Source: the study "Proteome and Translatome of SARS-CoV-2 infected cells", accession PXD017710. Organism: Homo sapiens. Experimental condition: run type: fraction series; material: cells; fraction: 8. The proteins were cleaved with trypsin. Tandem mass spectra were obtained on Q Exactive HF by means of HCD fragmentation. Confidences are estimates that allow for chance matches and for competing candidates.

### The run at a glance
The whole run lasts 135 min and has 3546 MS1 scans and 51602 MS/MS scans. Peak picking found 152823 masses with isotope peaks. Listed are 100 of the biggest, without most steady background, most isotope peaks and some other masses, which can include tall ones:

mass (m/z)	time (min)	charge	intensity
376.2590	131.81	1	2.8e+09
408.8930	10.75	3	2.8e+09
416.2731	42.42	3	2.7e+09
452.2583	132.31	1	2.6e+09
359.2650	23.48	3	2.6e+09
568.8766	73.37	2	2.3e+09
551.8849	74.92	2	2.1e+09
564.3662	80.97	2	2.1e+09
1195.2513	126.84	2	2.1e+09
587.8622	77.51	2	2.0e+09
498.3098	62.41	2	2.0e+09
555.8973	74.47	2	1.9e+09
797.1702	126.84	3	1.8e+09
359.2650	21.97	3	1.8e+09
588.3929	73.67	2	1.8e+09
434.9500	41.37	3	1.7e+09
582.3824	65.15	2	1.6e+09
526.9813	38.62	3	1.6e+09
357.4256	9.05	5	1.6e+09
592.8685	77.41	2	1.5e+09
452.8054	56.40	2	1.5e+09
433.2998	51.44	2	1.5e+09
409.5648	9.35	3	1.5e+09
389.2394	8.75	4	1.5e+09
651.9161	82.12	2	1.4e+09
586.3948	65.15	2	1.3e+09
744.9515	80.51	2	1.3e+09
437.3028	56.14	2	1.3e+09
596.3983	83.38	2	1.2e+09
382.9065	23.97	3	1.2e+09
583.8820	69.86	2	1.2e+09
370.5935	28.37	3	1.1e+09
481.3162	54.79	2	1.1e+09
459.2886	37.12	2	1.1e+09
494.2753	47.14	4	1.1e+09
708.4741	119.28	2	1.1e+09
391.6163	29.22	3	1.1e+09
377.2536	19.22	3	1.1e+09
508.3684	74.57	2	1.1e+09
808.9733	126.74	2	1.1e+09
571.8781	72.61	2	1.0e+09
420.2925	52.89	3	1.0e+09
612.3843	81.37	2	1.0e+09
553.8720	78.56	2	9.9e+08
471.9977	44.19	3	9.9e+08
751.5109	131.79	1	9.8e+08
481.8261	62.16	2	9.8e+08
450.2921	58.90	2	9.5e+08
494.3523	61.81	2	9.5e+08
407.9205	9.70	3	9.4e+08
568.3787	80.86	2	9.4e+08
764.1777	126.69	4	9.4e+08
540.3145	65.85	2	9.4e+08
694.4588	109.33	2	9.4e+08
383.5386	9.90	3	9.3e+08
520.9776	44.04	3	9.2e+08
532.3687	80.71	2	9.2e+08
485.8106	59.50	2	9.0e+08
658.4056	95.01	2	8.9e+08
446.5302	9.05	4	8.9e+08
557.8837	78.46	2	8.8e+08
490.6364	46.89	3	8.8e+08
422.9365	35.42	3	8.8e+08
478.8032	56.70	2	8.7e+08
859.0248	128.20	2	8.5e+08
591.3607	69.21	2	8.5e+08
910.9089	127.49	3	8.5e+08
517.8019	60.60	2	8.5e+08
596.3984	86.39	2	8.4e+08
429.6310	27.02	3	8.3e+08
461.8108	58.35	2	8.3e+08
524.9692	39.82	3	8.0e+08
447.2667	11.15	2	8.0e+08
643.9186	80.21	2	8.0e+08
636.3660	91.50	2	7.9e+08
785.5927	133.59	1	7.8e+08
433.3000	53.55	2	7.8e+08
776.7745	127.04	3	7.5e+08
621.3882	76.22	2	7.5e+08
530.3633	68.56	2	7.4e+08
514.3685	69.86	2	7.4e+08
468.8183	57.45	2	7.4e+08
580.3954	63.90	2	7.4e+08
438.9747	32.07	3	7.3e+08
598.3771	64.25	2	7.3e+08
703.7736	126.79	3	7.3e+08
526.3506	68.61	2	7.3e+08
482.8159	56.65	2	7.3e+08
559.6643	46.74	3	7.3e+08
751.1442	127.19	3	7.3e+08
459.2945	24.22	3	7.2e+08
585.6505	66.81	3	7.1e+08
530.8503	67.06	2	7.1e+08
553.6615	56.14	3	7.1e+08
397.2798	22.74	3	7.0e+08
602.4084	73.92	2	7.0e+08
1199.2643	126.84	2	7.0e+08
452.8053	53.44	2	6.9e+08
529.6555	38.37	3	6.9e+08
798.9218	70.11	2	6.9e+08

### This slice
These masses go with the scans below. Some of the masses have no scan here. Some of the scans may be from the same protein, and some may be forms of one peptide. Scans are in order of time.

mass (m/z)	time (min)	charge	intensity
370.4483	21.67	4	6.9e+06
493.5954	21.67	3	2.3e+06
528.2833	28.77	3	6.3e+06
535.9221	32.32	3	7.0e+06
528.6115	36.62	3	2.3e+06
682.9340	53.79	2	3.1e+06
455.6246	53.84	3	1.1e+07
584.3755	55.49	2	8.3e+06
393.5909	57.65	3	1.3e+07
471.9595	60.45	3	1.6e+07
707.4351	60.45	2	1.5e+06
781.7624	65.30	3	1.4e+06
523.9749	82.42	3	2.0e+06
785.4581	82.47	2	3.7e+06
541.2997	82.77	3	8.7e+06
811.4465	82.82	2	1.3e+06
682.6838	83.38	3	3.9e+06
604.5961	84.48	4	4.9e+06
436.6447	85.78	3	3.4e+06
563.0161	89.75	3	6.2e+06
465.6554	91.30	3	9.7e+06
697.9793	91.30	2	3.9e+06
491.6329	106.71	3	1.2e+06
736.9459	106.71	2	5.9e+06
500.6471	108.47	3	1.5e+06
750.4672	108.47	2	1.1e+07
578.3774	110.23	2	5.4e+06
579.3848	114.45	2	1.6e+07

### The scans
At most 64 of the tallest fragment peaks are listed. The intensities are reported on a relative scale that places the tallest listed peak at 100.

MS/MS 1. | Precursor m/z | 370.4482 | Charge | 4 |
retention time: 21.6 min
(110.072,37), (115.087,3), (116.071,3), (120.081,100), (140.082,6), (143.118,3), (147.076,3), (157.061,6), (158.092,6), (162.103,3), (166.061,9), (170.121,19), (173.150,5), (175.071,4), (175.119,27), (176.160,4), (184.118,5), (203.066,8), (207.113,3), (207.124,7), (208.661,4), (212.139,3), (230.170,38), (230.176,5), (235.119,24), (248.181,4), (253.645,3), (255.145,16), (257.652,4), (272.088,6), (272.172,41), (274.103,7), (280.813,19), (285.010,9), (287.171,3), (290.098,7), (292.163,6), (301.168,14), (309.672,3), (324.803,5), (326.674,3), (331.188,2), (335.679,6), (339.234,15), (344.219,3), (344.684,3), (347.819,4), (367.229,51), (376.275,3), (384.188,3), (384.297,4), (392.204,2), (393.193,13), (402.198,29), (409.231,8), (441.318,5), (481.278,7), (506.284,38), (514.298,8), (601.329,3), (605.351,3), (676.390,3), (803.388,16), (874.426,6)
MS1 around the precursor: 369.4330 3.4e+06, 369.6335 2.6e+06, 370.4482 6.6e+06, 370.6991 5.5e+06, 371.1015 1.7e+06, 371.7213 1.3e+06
Annotated peaks:
y1 +R 175.119
y2 +P 272.172
y3 +H 409.231
y4 +P 506.284
y4^2+ 253.645
y5 +V 605.351
y6 +A 676.390
b1 +[TMT6plex]-H 367.229
b1^2+ 184.118
b2 +F 514.298
b2^2+ 257.652
b3 +S 601.329
b3^2+ 301.168
b4^2+ +S 344.684
b5 +D 803.388
b5^2+ 402.198
b6 +A 874.426
y1-17 158.092
y2-17 255.145
y3-17 392.204
b3-18^2+ 292.163
b4-18^2+ 335.679
b5-18^2+ 393.193
a1 339.234
internal SS-28 147.076
internal SS-18 157.061
internal SS 175.071
internal SD 203.066
internal PH-28 207.124
internal PH 235.119
internal SSD-18 272.088
internal SDA 274.103
internal SSD 290.098
immonium H 110.072
immonium F 120.081
tag ion 230.170
First choice: [TMT6plex]-HFSSDAVPHPR [99%]

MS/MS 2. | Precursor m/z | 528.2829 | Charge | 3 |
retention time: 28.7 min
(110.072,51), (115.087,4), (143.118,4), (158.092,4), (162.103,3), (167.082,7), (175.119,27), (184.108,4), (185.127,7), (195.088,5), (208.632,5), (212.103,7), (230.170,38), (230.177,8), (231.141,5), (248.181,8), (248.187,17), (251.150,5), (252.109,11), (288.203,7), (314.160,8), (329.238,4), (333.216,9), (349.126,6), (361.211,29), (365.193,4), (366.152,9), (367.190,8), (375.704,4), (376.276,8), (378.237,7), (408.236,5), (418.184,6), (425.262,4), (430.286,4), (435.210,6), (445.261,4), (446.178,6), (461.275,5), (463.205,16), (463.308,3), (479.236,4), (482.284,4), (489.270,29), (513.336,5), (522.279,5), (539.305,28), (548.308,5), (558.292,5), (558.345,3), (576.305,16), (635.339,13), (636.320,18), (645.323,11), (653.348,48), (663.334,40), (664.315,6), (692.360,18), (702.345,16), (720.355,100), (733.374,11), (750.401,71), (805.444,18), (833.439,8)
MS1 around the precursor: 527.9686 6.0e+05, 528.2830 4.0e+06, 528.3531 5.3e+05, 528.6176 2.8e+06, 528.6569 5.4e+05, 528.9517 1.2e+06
Annotated peaks:
y1 +R 175.119
y2 +I 288.203
y3 +H 425.262
y4 +G 482.284
y5 +G 539.305
y6 +N 653.348
y7 +P 750.401
y7^2+ 375.704
b1 +[TMT6plex]-M 361.211
b2 +Q 489.270
b3 +S 576.305
b4 +S 663.334
b5 +G 720.355
b6 +I 833.439
y1-17 158.092
y3-17 408.236
y6-17 636.320
y7-17 733.374
y7-17^2+ 367.190
b3-18 558.292
b4-18 645.323
b5-18 702.345
a1 333.216
a2 461.275
a3 548.308
a4 635.339
a5 692.360
a6 805.444
parent-18^3+ 522.279
internal PN-28 184.108
internal GH 195.088
internal PN 212.103
internal HI 251.150
internal GGH 252.109
internal GGHI 365.193
internal NGGH 366.152
internal PNGGH 463.205
immonium H 110.072
tag ion 230.170
First choice: [TMT6plex]-MQSSGIPNGGHIR [99%]

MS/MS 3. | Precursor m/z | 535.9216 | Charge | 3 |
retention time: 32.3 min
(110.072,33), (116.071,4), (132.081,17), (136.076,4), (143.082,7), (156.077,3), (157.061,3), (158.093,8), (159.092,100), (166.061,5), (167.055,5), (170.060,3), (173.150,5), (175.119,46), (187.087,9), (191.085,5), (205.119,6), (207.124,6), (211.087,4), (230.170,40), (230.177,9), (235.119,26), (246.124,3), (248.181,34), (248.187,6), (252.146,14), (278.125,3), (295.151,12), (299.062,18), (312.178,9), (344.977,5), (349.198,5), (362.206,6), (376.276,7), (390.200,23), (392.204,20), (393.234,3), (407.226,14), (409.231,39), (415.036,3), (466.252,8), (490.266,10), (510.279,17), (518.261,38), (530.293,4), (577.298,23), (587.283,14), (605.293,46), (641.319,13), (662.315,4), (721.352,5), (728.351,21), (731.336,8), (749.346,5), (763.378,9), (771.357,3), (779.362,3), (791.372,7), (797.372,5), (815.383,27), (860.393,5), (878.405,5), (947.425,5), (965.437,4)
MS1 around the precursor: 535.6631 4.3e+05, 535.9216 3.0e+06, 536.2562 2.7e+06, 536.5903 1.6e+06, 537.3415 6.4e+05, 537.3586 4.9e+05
Annotated peaks:
y1 +R 175.119
y2 +H 312.178
y3 +P 409.231
y3^2+ 205.119
y4 +T 510.279
y5 +M 641.319
y6 +S 728.351
y7 +S 815.383
b1 +[TMT6plex]-C[Carbamidomethyl] 390.200
b2 +Q 518.261
b3 +S 605.293
b4 +W 791.372
b5 +S 878.405
b6 +S 965.437
y1-17 158.093
y2-17 295.151
y3-17 392.204
y7-18 797.372
b3-18 587.283
b5-18 860.393
b6-18 947.425
a1 362.206
a2 490.266
a3 577.298
a4 763.378
internal PH-28 207.124
internal PH 235.119
immonium H 110.072
immonium W 159.092
tag ion 230.170
First choice: [TMT6plex]-C[Carbamidomethyl]QSWSSMTPHR [99%]

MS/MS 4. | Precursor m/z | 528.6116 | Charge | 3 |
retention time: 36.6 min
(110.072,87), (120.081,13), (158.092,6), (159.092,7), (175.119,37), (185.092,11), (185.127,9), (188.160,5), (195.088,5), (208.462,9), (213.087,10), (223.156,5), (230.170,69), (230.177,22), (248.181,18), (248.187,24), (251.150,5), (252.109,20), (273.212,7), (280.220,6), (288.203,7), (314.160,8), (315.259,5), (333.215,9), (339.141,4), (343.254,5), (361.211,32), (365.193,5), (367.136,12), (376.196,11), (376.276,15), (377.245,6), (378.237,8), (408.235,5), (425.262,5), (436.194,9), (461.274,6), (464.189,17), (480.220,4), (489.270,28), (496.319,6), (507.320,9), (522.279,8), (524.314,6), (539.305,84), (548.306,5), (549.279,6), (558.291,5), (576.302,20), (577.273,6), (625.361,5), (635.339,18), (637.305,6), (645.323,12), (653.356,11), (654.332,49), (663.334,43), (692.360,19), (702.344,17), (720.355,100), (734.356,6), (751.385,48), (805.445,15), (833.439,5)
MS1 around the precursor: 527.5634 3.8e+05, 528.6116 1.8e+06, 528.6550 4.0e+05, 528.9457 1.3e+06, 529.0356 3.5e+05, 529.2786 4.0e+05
Relative to scan 2, the neutral mass is about 0.99 Da heavier. Shared peaks include that scan's b3, b4, b5, b6, y1, y2, y3 and y5. Moved by the same mass, divided by the ion's charge: that scan's y6 to 654.332, y7 to 751.385, y7^2+ to 376.196.
Annotated peaks:
y1 +R 175.119
y2 +I 288.203
y3 +H 425.262
y5 +GG 539.305
y6 +N[Deamidated] 654.332
y7 +P 751.385
y7^2+ 376.196
b1 +[TMT6plex]-M 361.211
b2 +Q 489.270
b3 +S 576.302
b4 +S 663.334
b5 +G 720.355
b6 +I 833.439
y1-17 158.092
y3-17 408.235
y5-17 522.279
y6-17 637.305
y7-17 734.356
b3-18 558.291
b4-18 645.323
b5-18 702.344
a1 333.215
a2 461.274
a3 548.306
a4 635.339
a5 692.360
a6 805.445
internal PN[Deamidated]-28 185.092
internal GH 195.088
internal PN[Deamidated] 213.087
internal HI-28 223.156
internal HI 251.150
internal GGH 252.109
internal GGHI 365.193
internal N[Deamidated]GGH 367.136
internal PN[Deamidated]GGH 464.189
internal PN[Deamidated]GGHI 577.273
immonium H 110.072
tag ion 230.170
First choice: [TMT6plex]-MQSSGIPN[Deamidated]GGHIR [90%]

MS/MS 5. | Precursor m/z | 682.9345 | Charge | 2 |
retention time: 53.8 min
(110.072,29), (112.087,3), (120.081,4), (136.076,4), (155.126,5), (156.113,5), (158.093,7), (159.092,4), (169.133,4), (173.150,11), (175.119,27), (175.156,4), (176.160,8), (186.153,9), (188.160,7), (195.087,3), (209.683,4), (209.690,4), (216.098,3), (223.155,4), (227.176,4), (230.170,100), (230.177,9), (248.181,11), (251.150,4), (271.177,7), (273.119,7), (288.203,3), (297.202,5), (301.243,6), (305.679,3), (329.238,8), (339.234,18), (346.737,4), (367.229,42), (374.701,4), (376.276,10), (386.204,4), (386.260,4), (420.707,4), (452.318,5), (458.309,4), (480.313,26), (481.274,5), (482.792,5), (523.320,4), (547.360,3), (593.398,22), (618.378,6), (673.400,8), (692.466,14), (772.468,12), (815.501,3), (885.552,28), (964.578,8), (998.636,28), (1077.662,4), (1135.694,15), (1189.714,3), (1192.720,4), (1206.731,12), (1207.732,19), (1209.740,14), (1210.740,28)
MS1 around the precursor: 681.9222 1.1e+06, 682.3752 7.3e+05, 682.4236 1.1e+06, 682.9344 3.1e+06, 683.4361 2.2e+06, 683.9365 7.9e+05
Annotated peaks:
y1 +R 175.119
y2 +I 288.203
y4 +GL 458.309
y6 +SQ 673.400
y7 +V 772.468
y8 +L 885.552
y9 +I 998.636
b1 +[TMT6plex]-H 367.229
b2 +I 480.313
b3 +L 593.398
b4 +V 692.466
b7 +SQG 964.578
b7^2+ 482.792
b8 +L 1077.662
y1-17 158.093
y2-17 271.177
a1 339.234
a2 452.318
internal SQ 216.098
internal IL 227.176
internal SQG 273.119
internal SQGL 386.204
immonium H 110.072
immonium R-17 112.087
tag ion 230.170
First choice: [TMT6plex]-HILVSQGLIR [99%]

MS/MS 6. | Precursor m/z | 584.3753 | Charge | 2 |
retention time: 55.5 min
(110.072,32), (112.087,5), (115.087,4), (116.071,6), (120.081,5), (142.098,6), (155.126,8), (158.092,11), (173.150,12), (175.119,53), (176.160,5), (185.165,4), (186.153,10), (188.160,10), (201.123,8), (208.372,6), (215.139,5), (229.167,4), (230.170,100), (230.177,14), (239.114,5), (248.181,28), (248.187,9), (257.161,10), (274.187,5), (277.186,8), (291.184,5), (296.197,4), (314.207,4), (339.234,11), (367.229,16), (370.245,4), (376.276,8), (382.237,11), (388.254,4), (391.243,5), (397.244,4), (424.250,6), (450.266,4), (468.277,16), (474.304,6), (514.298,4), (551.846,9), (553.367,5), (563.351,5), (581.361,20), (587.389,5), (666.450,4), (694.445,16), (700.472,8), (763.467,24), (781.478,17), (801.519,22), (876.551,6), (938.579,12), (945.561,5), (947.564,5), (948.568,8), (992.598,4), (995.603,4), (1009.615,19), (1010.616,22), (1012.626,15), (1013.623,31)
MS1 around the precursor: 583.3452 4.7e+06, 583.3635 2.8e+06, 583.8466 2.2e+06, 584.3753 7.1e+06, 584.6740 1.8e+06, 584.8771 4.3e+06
Annotated peaks:
y1 +R 175.119
y2 +V 274.187
y4 +SL 474.304
y5 +L 587.389
y6 +L 700.472
y7 +T 801.519
b1 +[TMT6plex]-H 367.229
b2 +T 468.277
b3 +L 581.361
b4 +L 694.445
b5 +S 781.478
b5^2+ 391.243
y1-17 158.092
y2-17 257.161
y3-17 370.245
b2-18 450.266
b3-18 563.351
b5-18 763.467
b5-18^2+ 382.237
b6-18 876.551
a1 339.234
a3 553.367
a4 666.450
internal LS 201.123
internal TL 215.139
internal LLS-18 296.197
internal LLS 314.207
immonium H 110.072
immonium R-17 112.087
tag ion 230.170
First choice: [TMT6plex]-HTLLSLVR [99%]

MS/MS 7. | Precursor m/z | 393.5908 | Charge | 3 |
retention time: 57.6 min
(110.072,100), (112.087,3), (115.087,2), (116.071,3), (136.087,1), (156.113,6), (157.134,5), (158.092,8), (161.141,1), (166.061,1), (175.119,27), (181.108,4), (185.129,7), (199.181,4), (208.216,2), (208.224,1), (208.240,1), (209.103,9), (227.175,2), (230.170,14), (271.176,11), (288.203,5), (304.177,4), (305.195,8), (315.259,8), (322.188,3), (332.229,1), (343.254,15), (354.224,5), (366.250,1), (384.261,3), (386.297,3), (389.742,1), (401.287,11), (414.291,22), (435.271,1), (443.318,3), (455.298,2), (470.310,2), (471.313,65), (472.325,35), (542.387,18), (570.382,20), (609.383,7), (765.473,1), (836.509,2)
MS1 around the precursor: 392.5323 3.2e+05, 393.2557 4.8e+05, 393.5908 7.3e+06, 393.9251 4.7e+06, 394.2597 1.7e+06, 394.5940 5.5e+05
Annotated peaks:
y1 +R 175.119
y2 +L 288.203
y3 +L 401.287
y4 +A 472.325
y5 +H 609.383
y5^2+ 305.195
y7 +GV 765.473
y8 +A 836.509
b1 +[TMT6plex]-L 343.254
b2 +A 414.291
b3 +G 471.313
b4 +V 570.382
b5^2+ +H 354.224
b6^2+ +A 389.742
y1-17 158.092
y2-17 271.176
y3-17 384.261
y4-17 455.298
a1 315.259
a2 386.297
a3 443.318
a4 542.387
internal AL-28 157.134
internal HA-28 181.108
internal AL 185.129
internal LL-28 199.181
internal HA 209.103
internal LL 227.175
internal HAL 322.188
internal HALL 435.271
immonium H 110.072
immonium R-17 112.087
tag ion 230.170
First choice: [TMT6plex]-LAGVHALLR [99%]

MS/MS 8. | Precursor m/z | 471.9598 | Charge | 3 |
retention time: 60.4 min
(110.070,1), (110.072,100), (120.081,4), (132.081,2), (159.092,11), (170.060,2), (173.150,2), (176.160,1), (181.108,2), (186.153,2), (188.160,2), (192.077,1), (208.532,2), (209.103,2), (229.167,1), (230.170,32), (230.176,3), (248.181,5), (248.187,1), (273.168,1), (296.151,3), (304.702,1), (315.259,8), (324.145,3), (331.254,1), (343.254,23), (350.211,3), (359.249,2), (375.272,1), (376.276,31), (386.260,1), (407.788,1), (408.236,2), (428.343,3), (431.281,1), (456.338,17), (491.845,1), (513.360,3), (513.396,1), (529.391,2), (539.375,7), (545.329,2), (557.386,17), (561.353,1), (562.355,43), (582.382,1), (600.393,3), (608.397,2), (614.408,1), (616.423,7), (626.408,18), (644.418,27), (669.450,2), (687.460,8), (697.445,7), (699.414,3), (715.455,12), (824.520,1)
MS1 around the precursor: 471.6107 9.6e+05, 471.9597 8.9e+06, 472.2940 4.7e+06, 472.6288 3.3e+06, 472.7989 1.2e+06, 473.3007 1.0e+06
Annotated peaks:
y1 +K[TMT6plex] 376.276
y2 +W 562.355
y3 +H 699.414
y3^2+ 350.211
b1 +[TMT6plex]-L 343.254
b2 +I 456.338
b3 +T 557.386
b4 +S 644.418
b5 +A 715.455
y1-17 359.249
y2-17 545.329
y2-17^2+ 273.168
b3-18 539.375
b4-18 626.408
b5-18 697.445
a1 315.259
a2 428.343
a3 529.391
a4 616.423
a5 687.460
internal AH-28 181.108
internal AH 209.103
internal HW-28 296.151
internal HW 324.145
immonium H 110.072
immonium W 159.092
tag ion 230.170
First choice: [TMT6plex]-LITSAHWK[TMT6plex] [99%]

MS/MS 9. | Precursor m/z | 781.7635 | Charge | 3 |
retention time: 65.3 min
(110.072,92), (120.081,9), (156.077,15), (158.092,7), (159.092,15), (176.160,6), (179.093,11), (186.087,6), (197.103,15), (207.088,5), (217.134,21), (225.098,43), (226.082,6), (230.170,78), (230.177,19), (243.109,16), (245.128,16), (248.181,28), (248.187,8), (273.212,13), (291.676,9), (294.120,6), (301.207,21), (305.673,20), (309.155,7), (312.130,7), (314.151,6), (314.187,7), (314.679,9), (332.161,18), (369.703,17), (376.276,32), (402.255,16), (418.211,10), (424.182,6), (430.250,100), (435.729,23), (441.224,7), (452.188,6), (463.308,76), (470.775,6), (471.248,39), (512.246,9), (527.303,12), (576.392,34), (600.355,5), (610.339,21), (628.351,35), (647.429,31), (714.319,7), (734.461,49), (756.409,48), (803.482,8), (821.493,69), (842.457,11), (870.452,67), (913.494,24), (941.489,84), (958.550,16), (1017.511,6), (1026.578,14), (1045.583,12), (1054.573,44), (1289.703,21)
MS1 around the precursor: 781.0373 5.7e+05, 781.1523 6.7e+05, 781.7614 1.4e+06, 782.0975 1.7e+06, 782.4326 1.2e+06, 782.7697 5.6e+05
Annotated peaks:
y1 +K[TMT6plex] 376.276
y2 +S 463.308
y3 +I 576.392
y4 +A 647.429
y5 +S 734.461
y6 +S 821.493
y7 +H 958.550
y8 +S 1045.583
y10 +PF 1289.703
b1 +[TMT6plex]-A 301.207
b2 +E 430.250
b3 +P 527.303
b4 +T 628.351
b5 +Q 756.409
b6 +N 870.452
b7 +A 941.489
b8 +L 1054.573
y6-18 803.482
y7-18^2+ 470.775
b4-18 610.339
a1 273.212
a2 402.255
a4 600.355
a6 842.457
a7 913.494
a8 1026.578
internal NA-28 158.092
internal NA 186.087
internal SH-28 197.103
internal SH-18 207.088
internal PF-28 217.134
internal SH 225.098
internal QN 243.109
internal PF 245.128
internal SHS-18 294.120
internal SHS 312.130
internal PFS-18 314.151
internal PFS 332.161
internal PTQNA 512.246
immonium H 110.072
immonium F 120.081
tag ion 230.170
First choice: [TMT6plex]-AEPTQNALPFSHSSAISK[TMT6plex] [99%]

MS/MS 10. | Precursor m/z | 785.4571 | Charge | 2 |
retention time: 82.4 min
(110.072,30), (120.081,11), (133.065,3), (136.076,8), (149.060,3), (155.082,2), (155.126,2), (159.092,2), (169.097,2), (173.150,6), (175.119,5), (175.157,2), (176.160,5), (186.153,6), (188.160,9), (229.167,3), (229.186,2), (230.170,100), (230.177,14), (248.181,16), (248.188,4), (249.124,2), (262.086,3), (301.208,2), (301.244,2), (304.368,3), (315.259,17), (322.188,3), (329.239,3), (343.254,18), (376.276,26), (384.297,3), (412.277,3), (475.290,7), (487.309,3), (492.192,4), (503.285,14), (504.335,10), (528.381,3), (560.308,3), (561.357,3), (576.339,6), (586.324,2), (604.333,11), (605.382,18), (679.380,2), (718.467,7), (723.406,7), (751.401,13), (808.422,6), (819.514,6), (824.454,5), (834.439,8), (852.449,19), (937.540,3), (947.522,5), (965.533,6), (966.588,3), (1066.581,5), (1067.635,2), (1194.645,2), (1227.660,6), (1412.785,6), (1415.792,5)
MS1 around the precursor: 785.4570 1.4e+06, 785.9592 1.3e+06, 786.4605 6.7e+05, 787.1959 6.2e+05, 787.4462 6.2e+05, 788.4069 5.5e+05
Annotated peaks:
y1 +K[TMT6plex] 376.276
y2 +Q 504.335
y3 +T 605.382
y4 +I 718.467
y5 +T 819.514
y6 +F 966.588
y7 +T 1067.635
y8 +C[Carbamidomethyl] 1227.660
b1 +[TMT6plex]-L 343.254
b2 +C[Carbamidomethyl] 503.285
b3 +T 604.333
b4 +F 751.401
b5 +T 852.449
b6 +I 965.533
b7 +T 1066.581
b8 +Q 1194.645
y2-17 487.309
b3-18 586.324
b5-18 834.439
b6-18 947.522
a1 315.259
a2 475.290
a3 576.339
a4 723.406
a5 824.454
a6 937.540
internal TF 249.124
internal C[Carbamidomethyl]T 262.086
immonium F 120.081
tag ion 230.170
First choice: [TMT6plex]-LC[Carbamidomethyl]TFTITQK[TMT6plex] [99%]

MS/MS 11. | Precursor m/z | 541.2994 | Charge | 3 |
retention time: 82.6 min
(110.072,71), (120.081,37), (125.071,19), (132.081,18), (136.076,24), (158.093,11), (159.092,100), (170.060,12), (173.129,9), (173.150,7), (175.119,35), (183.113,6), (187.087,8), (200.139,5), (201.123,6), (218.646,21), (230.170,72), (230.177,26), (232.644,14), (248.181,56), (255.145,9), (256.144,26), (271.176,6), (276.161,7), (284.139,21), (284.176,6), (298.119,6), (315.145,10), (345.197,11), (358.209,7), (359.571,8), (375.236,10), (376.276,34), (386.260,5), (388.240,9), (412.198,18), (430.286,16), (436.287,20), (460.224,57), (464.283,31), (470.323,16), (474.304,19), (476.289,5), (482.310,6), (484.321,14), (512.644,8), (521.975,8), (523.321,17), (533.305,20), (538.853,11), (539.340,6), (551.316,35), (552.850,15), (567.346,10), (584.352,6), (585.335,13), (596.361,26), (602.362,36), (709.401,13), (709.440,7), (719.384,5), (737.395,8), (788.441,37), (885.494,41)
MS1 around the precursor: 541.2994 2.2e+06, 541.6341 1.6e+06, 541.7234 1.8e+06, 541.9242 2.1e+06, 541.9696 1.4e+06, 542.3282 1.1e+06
Annotated peaks:
y1 +R 175.119
y3 +SL 375.236
y4 +V 474.304
y5 +Q 602.362
y6 +W 788.441
y7 +P 885.494
b2 +[TMT6plex]-PH 464.283
b2^2+ 232.644
b3 +S 551.316
b3^2+ 276.161
b4 +W 737.395
y1-17 158.093
y2-17 271.176
y3-17 358.209
y5-18 584.352
y5-17 585.335
b3-18 533.305
b4-18 719.384
a2 436.287
a3 523.321
a4 709.401
internal SL-28 173.129
internal SL-18 183.113
internal SL 201.123
internal WP-28 256.144
internal WP 284.139
internal WQ 315.145
internal PWQ 412.198
immonium H 110.072
immonium W 159.092
tag ion 230.170
First choice: [TMT6plex]-PHSWPWQVSLR [99%]

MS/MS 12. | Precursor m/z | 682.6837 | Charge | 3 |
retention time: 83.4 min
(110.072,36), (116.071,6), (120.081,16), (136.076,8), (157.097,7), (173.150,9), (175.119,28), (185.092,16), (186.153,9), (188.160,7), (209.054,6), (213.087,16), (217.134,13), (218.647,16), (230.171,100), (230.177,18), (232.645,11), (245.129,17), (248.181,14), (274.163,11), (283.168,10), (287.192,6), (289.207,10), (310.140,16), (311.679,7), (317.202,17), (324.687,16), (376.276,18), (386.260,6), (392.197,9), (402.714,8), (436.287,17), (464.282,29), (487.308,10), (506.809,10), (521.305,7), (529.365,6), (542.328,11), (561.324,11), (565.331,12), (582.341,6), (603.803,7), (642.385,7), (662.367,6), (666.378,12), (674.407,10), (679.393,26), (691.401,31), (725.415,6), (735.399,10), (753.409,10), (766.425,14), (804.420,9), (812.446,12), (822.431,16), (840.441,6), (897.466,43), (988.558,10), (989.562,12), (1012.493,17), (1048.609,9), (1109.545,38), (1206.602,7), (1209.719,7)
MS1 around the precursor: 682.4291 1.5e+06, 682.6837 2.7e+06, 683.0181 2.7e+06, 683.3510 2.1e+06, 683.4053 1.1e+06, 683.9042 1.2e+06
Annotated peaks:
y1 +R 175.119
y4 +FFL 582.341
y5 +P 679.393
y6 +S 766.425
y7 +M 897.466
y8 +D 1012.493
y9 +P 1109.545
y10 +P 1206.602
y10^2+ 603.803
b2 +[TMT6plex]-PH 464.282
b2^2+ 232.645
b3 +T 565.331
b3^2+ 283.168
b4 +T 666.378
b5 +S 753.409
b6 +S 840.441
y5-17 662.367
b3-18^2+ 274.163
b4-18^2+ 324.687
b5-18 735.399
b6-18 822.431
a2 436.287
a5 725.415
a6 812.446
internal SP-28 157.097
internal SP 185.092
internal PD 213.087
internal PF-28 217.134
internal PF 245.129
internal PPD 310.140
internal PFF 392.197
immonium H 110.072
immonium F 120.081
tag ion 230.171
First choice: [TMT6plex]-PHTTSSPPDMSPFFLR [99%]

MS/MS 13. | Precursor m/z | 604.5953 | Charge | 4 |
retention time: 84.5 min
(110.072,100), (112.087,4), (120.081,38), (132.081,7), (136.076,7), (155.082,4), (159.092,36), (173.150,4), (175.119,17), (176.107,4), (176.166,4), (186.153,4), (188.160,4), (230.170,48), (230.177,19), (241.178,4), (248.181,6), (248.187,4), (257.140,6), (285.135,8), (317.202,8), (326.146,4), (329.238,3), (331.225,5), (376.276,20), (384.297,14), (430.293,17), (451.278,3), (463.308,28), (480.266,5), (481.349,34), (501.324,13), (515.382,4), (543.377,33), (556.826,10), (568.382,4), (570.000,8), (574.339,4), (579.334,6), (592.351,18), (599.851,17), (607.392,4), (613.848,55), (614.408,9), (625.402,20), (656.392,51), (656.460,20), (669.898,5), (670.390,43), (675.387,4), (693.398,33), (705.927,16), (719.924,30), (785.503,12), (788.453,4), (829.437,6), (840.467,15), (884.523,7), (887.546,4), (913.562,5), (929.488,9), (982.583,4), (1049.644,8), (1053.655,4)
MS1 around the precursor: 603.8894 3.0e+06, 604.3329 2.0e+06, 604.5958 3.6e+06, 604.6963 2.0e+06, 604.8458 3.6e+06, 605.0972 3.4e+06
Annotated peaks:
y1 +K[TMT6plex] 376.276
y2 +S 463.308
y3 +E 592.351
y4 +T 693.398
y5 +F 840.467
b1 +[TMT6plex]-S 317.202
b3 +IA 501.324
b4 +I 614.408
b6^2+ +MR 451.278
b8^2+ +PN 556.826
b9^2+ +N 613.848
b10^2+ +L 670.390
b11^2+ +V 719.924
b12^2+ +H 788.453
y3-18 574.339
y4-18 675.387
y6-18^2+ 480.266
b6-17 884.523
internal HF-28 257.140
internal HF 285.135
internal PNN 326.146
immonium H 110.072
immonium R-17 112.087
immonium F 120.081
tag ion 230.170
First choice: [TMT6plex]-SIAIMRPNNLVHFTESK[TMT6plex] [99%]

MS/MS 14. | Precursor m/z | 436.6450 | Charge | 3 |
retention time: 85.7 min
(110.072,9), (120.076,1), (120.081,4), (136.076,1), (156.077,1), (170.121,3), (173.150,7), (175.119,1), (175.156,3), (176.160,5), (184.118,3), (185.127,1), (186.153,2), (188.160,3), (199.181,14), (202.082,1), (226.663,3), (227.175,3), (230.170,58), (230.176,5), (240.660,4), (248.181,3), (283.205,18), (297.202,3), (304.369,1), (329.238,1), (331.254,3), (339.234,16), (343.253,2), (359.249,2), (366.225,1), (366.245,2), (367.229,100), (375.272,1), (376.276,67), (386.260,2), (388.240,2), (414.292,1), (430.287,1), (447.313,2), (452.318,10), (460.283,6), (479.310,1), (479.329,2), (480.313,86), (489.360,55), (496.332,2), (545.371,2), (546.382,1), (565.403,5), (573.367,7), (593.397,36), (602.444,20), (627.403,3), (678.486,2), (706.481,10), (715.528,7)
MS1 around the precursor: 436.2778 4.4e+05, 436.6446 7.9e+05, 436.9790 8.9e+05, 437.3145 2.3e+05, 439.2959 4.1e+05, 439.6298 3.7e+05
Annotated peaks:
y1 +K[TMT6plex] 376.276
y2 +I 489.360
y3 +L 602.444
y4 +L 715.528
b1 +[TMT6plex]-H 367.229
b1^2+ 184.118
b2 +L 480.313
b2^2+ 240.660
b3 +I 593.397
b3^2+ 297.202
b4 +L 706.481
y1-17 359.249
a1 339.234
a2 452.318
a3 565.403
a4 678.486
internal LI-28 199.181
internal LI 227.175
immonium H 110.072
tag ion 230.170
First choice: [TMT6plex]-HLILLIK[TMT6plex] [99%]

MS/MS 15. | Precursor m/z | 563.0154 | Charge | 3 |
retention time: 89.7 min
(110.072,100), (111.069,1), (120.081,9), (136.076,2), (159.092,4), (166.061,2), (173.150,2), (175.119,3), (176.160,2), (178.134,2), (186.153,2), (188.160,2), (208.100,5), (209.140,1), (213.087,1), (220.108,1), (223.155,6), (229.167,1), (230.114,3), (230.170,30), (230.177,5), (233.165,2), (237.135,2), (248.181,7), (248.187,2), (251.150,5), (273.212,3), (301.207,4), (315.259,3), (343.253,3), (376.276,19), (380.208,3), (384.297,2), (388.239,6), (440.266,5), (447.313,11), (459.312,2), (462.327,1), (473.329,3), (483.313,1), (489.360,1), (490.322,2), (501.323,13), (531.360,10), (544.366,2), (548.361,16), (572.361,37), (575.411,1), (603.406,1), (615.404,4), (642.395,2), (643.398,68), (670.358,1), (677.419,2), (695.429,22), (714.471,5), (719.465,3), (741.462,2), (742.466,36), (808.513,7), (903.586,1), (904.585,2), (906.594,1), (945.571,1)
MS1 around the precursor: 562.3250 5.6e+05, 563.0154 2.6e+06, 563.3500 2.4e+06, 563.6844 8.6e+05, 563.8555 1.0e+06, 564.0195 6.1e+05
Annotated peaks:
y1 +K[TMT6plex] 376.276
y2 +A 447.313
y3 +T 548.361
y4 +F 695.429
y5 +L 808.513
y6 +H 945.571
b1 +[TMT6plex]-A 301.207
b2 +S 388.239
b3 +L 501.323
b4 +A 572.361
b5 +A 643.398
b6 +V 742.466
b7^2+ +H 440.266
y4-18 677.419
b3-18 483.313
a1 273.212
a3 473.329
a4 544.366
a5 615.404
a6 714.471
internal VH-28 209.140
internal HL-28 223.155
internal VH 237.135
internal HL 251.150
immonium H 110.072
immonium F 120.081
tag ion 230.170
First choice: [TMT6plex]-ASLAAVHLFTAK[TMT6plex] [99%]

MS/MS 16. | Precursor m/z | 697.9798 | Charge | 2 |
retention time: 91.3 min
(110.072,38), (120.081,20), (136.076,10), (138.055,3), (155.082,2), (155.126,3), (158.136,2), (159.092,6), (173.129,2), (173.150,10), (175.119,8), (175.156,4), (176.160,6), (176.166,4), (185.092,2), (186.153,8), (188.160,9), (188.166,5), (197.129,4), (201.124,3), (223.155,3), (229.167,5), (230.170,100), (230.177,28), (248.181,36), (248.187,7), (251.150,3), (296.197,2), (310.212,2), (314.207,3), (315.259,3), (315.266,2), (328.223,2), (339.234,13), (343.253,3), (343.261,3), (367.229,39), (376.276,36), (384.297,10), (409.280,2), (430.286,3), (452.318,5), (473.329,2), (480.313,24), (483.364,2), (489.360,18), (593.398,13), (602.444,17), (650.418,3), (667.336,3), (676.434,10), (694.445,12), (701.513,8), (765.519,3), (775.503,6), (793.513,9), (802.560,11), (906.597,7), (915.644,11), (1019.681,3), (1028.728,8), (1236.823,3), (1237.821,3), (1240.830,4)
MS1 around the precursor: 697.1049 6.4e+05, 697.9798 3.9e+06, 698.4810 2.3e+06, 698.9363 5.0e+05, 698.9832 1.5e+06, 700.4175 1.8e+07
Annotated peaks:
y1 +K[TMT6plex] 376.276
y2 +L 489.360
y3 +L 602.444
y4 +V 701.513
y5 +T 802.560
y6 +L 915.644
y7 +L 1028.728
b1 +[TMT6plex]-H 367.229
b2 +L 480.313
b3 +L 593.398
b4 +T 694.445
b5 +V 793.513
b6 +L 906.597
b7 +L 1019.681
b4-18 676.434
b5-18 775.503
a1 339.234
a2 452.318
a5 765.519
internal TV-28 173.129
internal TV 201.124
internal LTV-18 296.197
internal LLT-18 310.212
internal LTV 314.207
internal LLT 328.223
immonium H 110.072
tag ion 230.170
First choice: [TMT6plex]-HLLTVLLK[TMT6plex] [99%]

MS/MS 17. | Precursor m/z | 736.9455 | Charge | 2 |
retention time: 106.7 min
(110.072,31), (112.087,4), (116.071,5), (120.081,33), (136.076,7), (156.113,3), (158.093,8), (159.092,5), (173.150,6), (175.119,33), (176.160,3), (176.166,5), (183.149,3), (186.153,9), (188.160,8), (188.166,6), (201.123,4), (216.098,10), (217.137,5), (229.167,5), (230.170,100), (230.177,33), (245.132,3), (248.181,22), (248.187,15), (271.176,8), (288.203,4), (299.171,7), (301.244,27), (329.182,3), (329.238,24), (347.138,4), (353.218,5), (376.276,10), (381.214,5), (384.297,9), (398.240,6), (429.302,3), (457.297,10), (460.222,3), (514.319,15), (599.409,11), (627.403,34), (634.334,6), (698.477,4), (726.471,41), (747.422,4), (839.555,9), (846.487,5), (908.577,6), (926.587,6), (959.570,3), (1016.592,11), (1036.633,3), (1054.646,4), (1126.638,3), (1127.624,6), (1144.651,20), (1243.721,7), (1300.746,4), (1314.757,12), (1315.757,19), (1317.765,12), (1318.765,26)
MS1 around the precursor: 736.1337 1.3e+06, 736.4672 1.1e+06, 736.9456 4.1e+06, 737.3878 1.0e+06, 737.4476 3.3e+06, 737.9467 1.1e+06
Annotated peaks:
y1 +R 175.119
y2 +L 288.203
y5 +SQM 634.334
y6 +I 747.422
y7 +V 846.487
y8 +L 959.570
y9 +G 1016.592
y10 +Q 1144.651
b1 +[TMT6plex]-V 329.238
b2 +Q 457.297
b3 +G 514.319
b4 +L 627.403
b5 +V 726.471
b6 +I 839.555
b7 +S 926.587
b8 +Q 1054.646
y1-17 158.093
y2-17 271.176
y10-18 1126.638
y10-17 1127.624
b7-18 908.577
b8-18 1036.633
a1 301.244
a2 429.302
a4 599.409
a5 698.477
internal QGL 299.171
internal ISQ 329.182
internal SQM 347.138
internal QGLV 398.240
internal ISQM 460.222
immonium R-17 112.087
tag ion 230.170
First choice: [TMT6plex]-VQGLVISQMLR [99%]

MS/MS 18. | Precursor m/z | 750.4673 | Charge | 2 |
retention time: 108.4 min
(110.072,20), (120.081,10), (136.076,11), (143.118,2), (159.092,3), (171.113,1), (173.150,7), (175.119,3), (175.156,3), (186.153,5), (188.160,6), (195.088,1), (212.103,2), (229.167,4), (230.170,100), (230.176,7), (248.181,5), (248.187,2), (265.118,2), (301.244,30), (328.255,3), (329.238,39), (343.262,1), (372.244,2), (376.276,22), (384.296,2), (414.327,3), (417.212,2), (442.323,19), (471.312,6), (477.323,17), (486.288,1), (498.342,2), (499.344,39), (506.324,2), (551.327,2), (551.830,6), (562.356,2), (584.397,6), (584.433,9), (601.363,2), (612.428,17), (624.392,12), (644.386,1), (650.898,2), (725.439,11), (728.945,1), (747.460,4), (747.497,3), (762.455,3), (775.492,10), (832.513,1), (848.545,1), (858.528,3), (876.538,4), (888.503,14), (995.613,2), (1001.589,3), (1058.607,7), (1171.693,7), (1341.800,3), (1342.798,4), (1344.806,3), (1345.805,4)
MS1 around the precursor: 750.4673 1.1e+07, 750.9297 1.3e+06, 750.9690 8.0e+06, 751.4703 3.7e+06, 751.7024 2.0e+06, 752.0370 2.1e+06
Annotated peaks:
y1 +K[TMT6plex] 376.276
y2 +T 477.323
y3 +F 624.392
y4 +T 725.439
y5 +Y 888.503
y6 +I 1001.589
y7 +G 1058.607
y8 +L 1171.693
b1 +[TMT6plex]-V 329.238
b2 +L 442.323
b3 +G 499.344
b4 +I 612.428
b5 +Y 775.492
b6 +T 876.538
b6-18 858.528
a1 301.244
a2 414.327
a4 584.433
a5 747.497
a6 848.545
internal LG-28 143.118
internal LG 171.113
internal YT 265.118
immonium F 120.081
immonium Y 136.076
tag ion 230.170
First choice: [TMT6plex]-VLGIYTFTK[TMT6plex] [99%]

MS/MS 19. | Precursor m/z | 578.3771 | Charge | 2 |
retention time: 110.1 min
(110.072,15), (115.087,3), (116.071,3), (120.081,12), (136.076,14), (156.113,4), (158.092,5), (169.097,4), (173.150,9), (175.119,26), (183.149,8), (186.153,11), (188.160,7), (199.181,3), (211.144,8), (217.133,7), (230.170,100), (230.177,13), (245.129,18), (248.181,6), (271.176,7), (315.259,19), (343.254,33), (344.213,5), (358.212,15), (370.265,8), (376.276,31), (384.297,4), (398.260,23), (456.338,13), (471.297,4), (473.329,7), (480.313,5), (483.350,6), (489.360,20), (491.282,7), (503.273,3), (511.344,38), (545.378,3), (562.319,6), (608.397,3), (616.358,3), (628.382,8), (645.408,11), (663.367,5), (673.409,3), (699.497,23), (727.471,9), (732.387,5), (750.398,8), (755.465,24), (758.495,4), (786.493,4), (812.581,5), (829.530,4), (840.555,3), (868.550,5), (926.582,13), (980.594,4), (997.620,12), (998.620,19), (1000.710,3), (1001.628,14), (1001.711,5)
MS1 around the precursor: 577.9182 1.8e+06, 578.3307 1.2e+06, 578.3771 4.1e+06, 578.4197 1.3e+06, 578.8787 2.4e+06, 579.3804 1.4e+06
Annotated peaks:
y1 +R 175.119
y5 645.408
y6 +L 758.495
y7 +A 829.530
b2 +[TMT6plex]-PA 398.260
b3 +L 511.344
b4 +P 608.397
b5 +F 755.465
b6 +I 868.550
y1-17 158.092
y2-17 271.176
y5-17 628.382
a2 370.265
a3 483.350
a5 727.471
a6 840.555
internal LPF 358.212
internal LPFI 471.297
immonium F 120.081
tag ion 230.170
First choice: [TMT6plex]-PALPFILR [99%]

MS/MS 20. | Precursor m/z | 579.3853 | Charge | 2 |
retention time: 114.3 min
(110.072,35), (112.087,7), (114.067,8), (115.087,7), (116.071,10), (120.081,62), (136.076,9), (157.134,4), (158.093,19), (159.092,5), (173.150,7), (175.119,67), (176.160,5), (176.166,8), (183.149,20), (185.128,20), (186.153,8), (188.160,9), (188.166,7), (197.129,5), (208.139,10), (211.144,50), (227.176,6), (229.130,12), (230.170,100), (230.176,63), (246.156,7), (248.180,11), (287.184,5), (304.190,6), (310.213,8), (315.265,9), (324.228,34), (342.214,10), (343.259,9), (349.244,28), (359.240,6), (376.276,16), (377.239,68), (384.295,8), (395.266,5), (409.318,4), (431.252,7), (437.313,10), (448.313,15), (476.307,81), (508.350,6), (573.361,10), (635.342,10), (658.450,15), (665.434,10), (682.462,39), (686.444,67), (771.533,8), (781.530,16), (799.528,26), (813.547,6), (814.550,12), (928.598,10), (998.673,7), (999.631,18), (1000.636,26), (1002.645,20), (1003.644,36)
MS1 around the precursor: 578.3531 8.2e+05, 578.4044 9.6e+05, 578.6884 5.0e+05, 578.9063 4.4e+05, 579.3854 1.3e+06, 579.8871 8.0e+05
Annotated peaks:
y1 +R 175.119
y2 +A 246.156
y3 +L 359.240
y6 +PLI 682.462
y7 +V 781.530
b1 +[TMT6plex]-F 377.239
b2 +V 476.307
b3 +P 573.361
b4 +L 686.444
b5 +I 799.528
y1-17 158.093
y2-17 229.130
y3-17 342.214
y6-17 665.434
a1 349.244
a2 448.313
a4 658.450
a5 771.533
internal LA-28 157.134
internal PL-28 183.149
internal LA 185.128
internal VP 197.129
internal PL 211.144
internal LI 227.176
internal VPL 310.213
internal PLI 324.228
internal PLIL 437.313
internal PLILA 508.350
immonium R-17 112.087
immonium F 120.081
tag ion 230.170
First choice: [TMT6plex]-FVPLILAR [99%]

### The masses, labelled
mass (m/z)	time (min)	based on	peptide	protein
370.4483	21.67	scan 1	[TMT6plex]-HFSSDAVPHPR	UBR4
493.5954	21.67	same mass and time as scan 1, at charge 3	[TMT6plex]-HFSSDAVPHPR	UBR4
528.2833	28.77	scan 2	[TMT6plex]-MQSSGIPNGGHIR	UBR4
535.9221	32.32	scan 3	[TMT6plex]-C[Carbamidomethyl]QSWSSMTPHR	PLG (or a close relative)
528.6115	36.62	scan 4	[TMT6plex]-MQSSGIPN[Deamidated]GGHIR	UBR4
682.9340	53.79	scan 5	[TMT6plex]-HILVSQGLIR	UBR4
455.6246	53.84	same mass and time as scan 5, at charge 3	[TMT6plex]-HILVSQGLIR	UBR4
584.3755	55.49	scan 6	[TMT6plex]-HTLLSLVR	UBR4
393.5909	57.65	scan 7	[TMT6plex]-LAGVHALLR	VPS51
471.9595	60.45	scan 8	[TMT6plex]-LITSAHWK[TMT6plex]	UBR4
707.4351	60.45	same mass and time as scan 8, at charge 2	[TMT6plex]-LITSAHWK[TMT6plex]	UBR4
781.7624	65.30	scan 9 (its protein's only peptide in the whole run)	[TMT6plex]-AEPTQNALPFSHSSAISK[TMT6plex]	HOMER1 (rests on one peptide)
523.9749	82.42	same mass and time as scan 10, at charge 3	[TMT6plex]-LC[Carbamidomethyl]TFTITQK[TMT6plex]	UBR4
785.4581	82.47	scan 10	[TMT6plex]-LC[Carbamidomethyl]TFTITQK[TMT6plex]	UBR4
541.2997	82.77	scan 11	[TMT6plex]-PHSWPWQVSLR	PLG (or a close relative)
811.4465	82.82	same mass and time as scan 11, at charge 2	[TMT6plex]-PHSWPWQVSLR	PLG (or a close relative)
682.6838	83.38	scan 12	[TMT6plex]-PHTTSSPPDMSPFFLR	UBR4
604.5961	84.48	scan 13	[TMT6plex]-SIAIMRPNNLVHFTESK[TMT6plex]	UBR4
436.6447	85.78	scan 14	[TMT6plex]-HLILLIK[TMT6plex]	UBR4
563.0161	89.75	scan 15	[TMT6plex]-ASLAAVHLFTAK[TMT6plex]	VPS51
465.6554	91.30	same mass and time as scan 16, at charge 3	[TMT6plex]-HLLTVLLK[TMT6plex]	UBR4
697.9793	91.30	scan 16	[TMT6plex]-HLLTVLLK[TMT6plex]	UBR4
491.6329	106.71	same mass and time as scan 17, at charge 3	[TMT6plex]-VQGLVISQMLR	VPS51
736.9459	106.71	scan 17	[TMT6plex]-VQGLVISQMLR	VPS51
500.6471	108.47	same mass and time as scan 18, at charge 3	[TMT6plex]-VLGIYTFTK[TMT6plex]	UBR4
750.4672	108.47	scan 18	[TMT6plex]-VLGIYTFTK[TMT6plex]	UBR4
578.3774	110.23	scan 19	[TMT6plex]-PALPFILR	UBR4
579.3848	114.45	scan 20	[TMT6plex]-FVPLILAR	UBR4

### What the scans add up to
- Scans 1, 2, 4, 5, 6, 8, 10, 12, 13, 14, 16, 18, 19 and 20: 13 peptides of E3 ubiquitin-protein ligase UBR4 (UBR4, Q5T4S7). These scans cover residues 128-134, 850-857, 921-931, 1286-1293, 1661-1669, 2579-2595, 2741-2753, 3127-3142, 3898-3907, 4190-4197, 4503-4510, 4717-4724 and 4852-4860 of its 5183 residues.
- Scans 3 and 11: 2 peptides of Plasminogen (PLG, P00747). These scans cover residues 398-408 and 589-599 of its 810 residues. Each could also come from a close relative.
- Scans 7, 15 and 17: 3 peptides of Vacuolar protein sorting-associated protein 51 homolog (VPS51, Q9UID3). These scans cover residues 167-175, 459-470 and 582-592 of its 782 residues.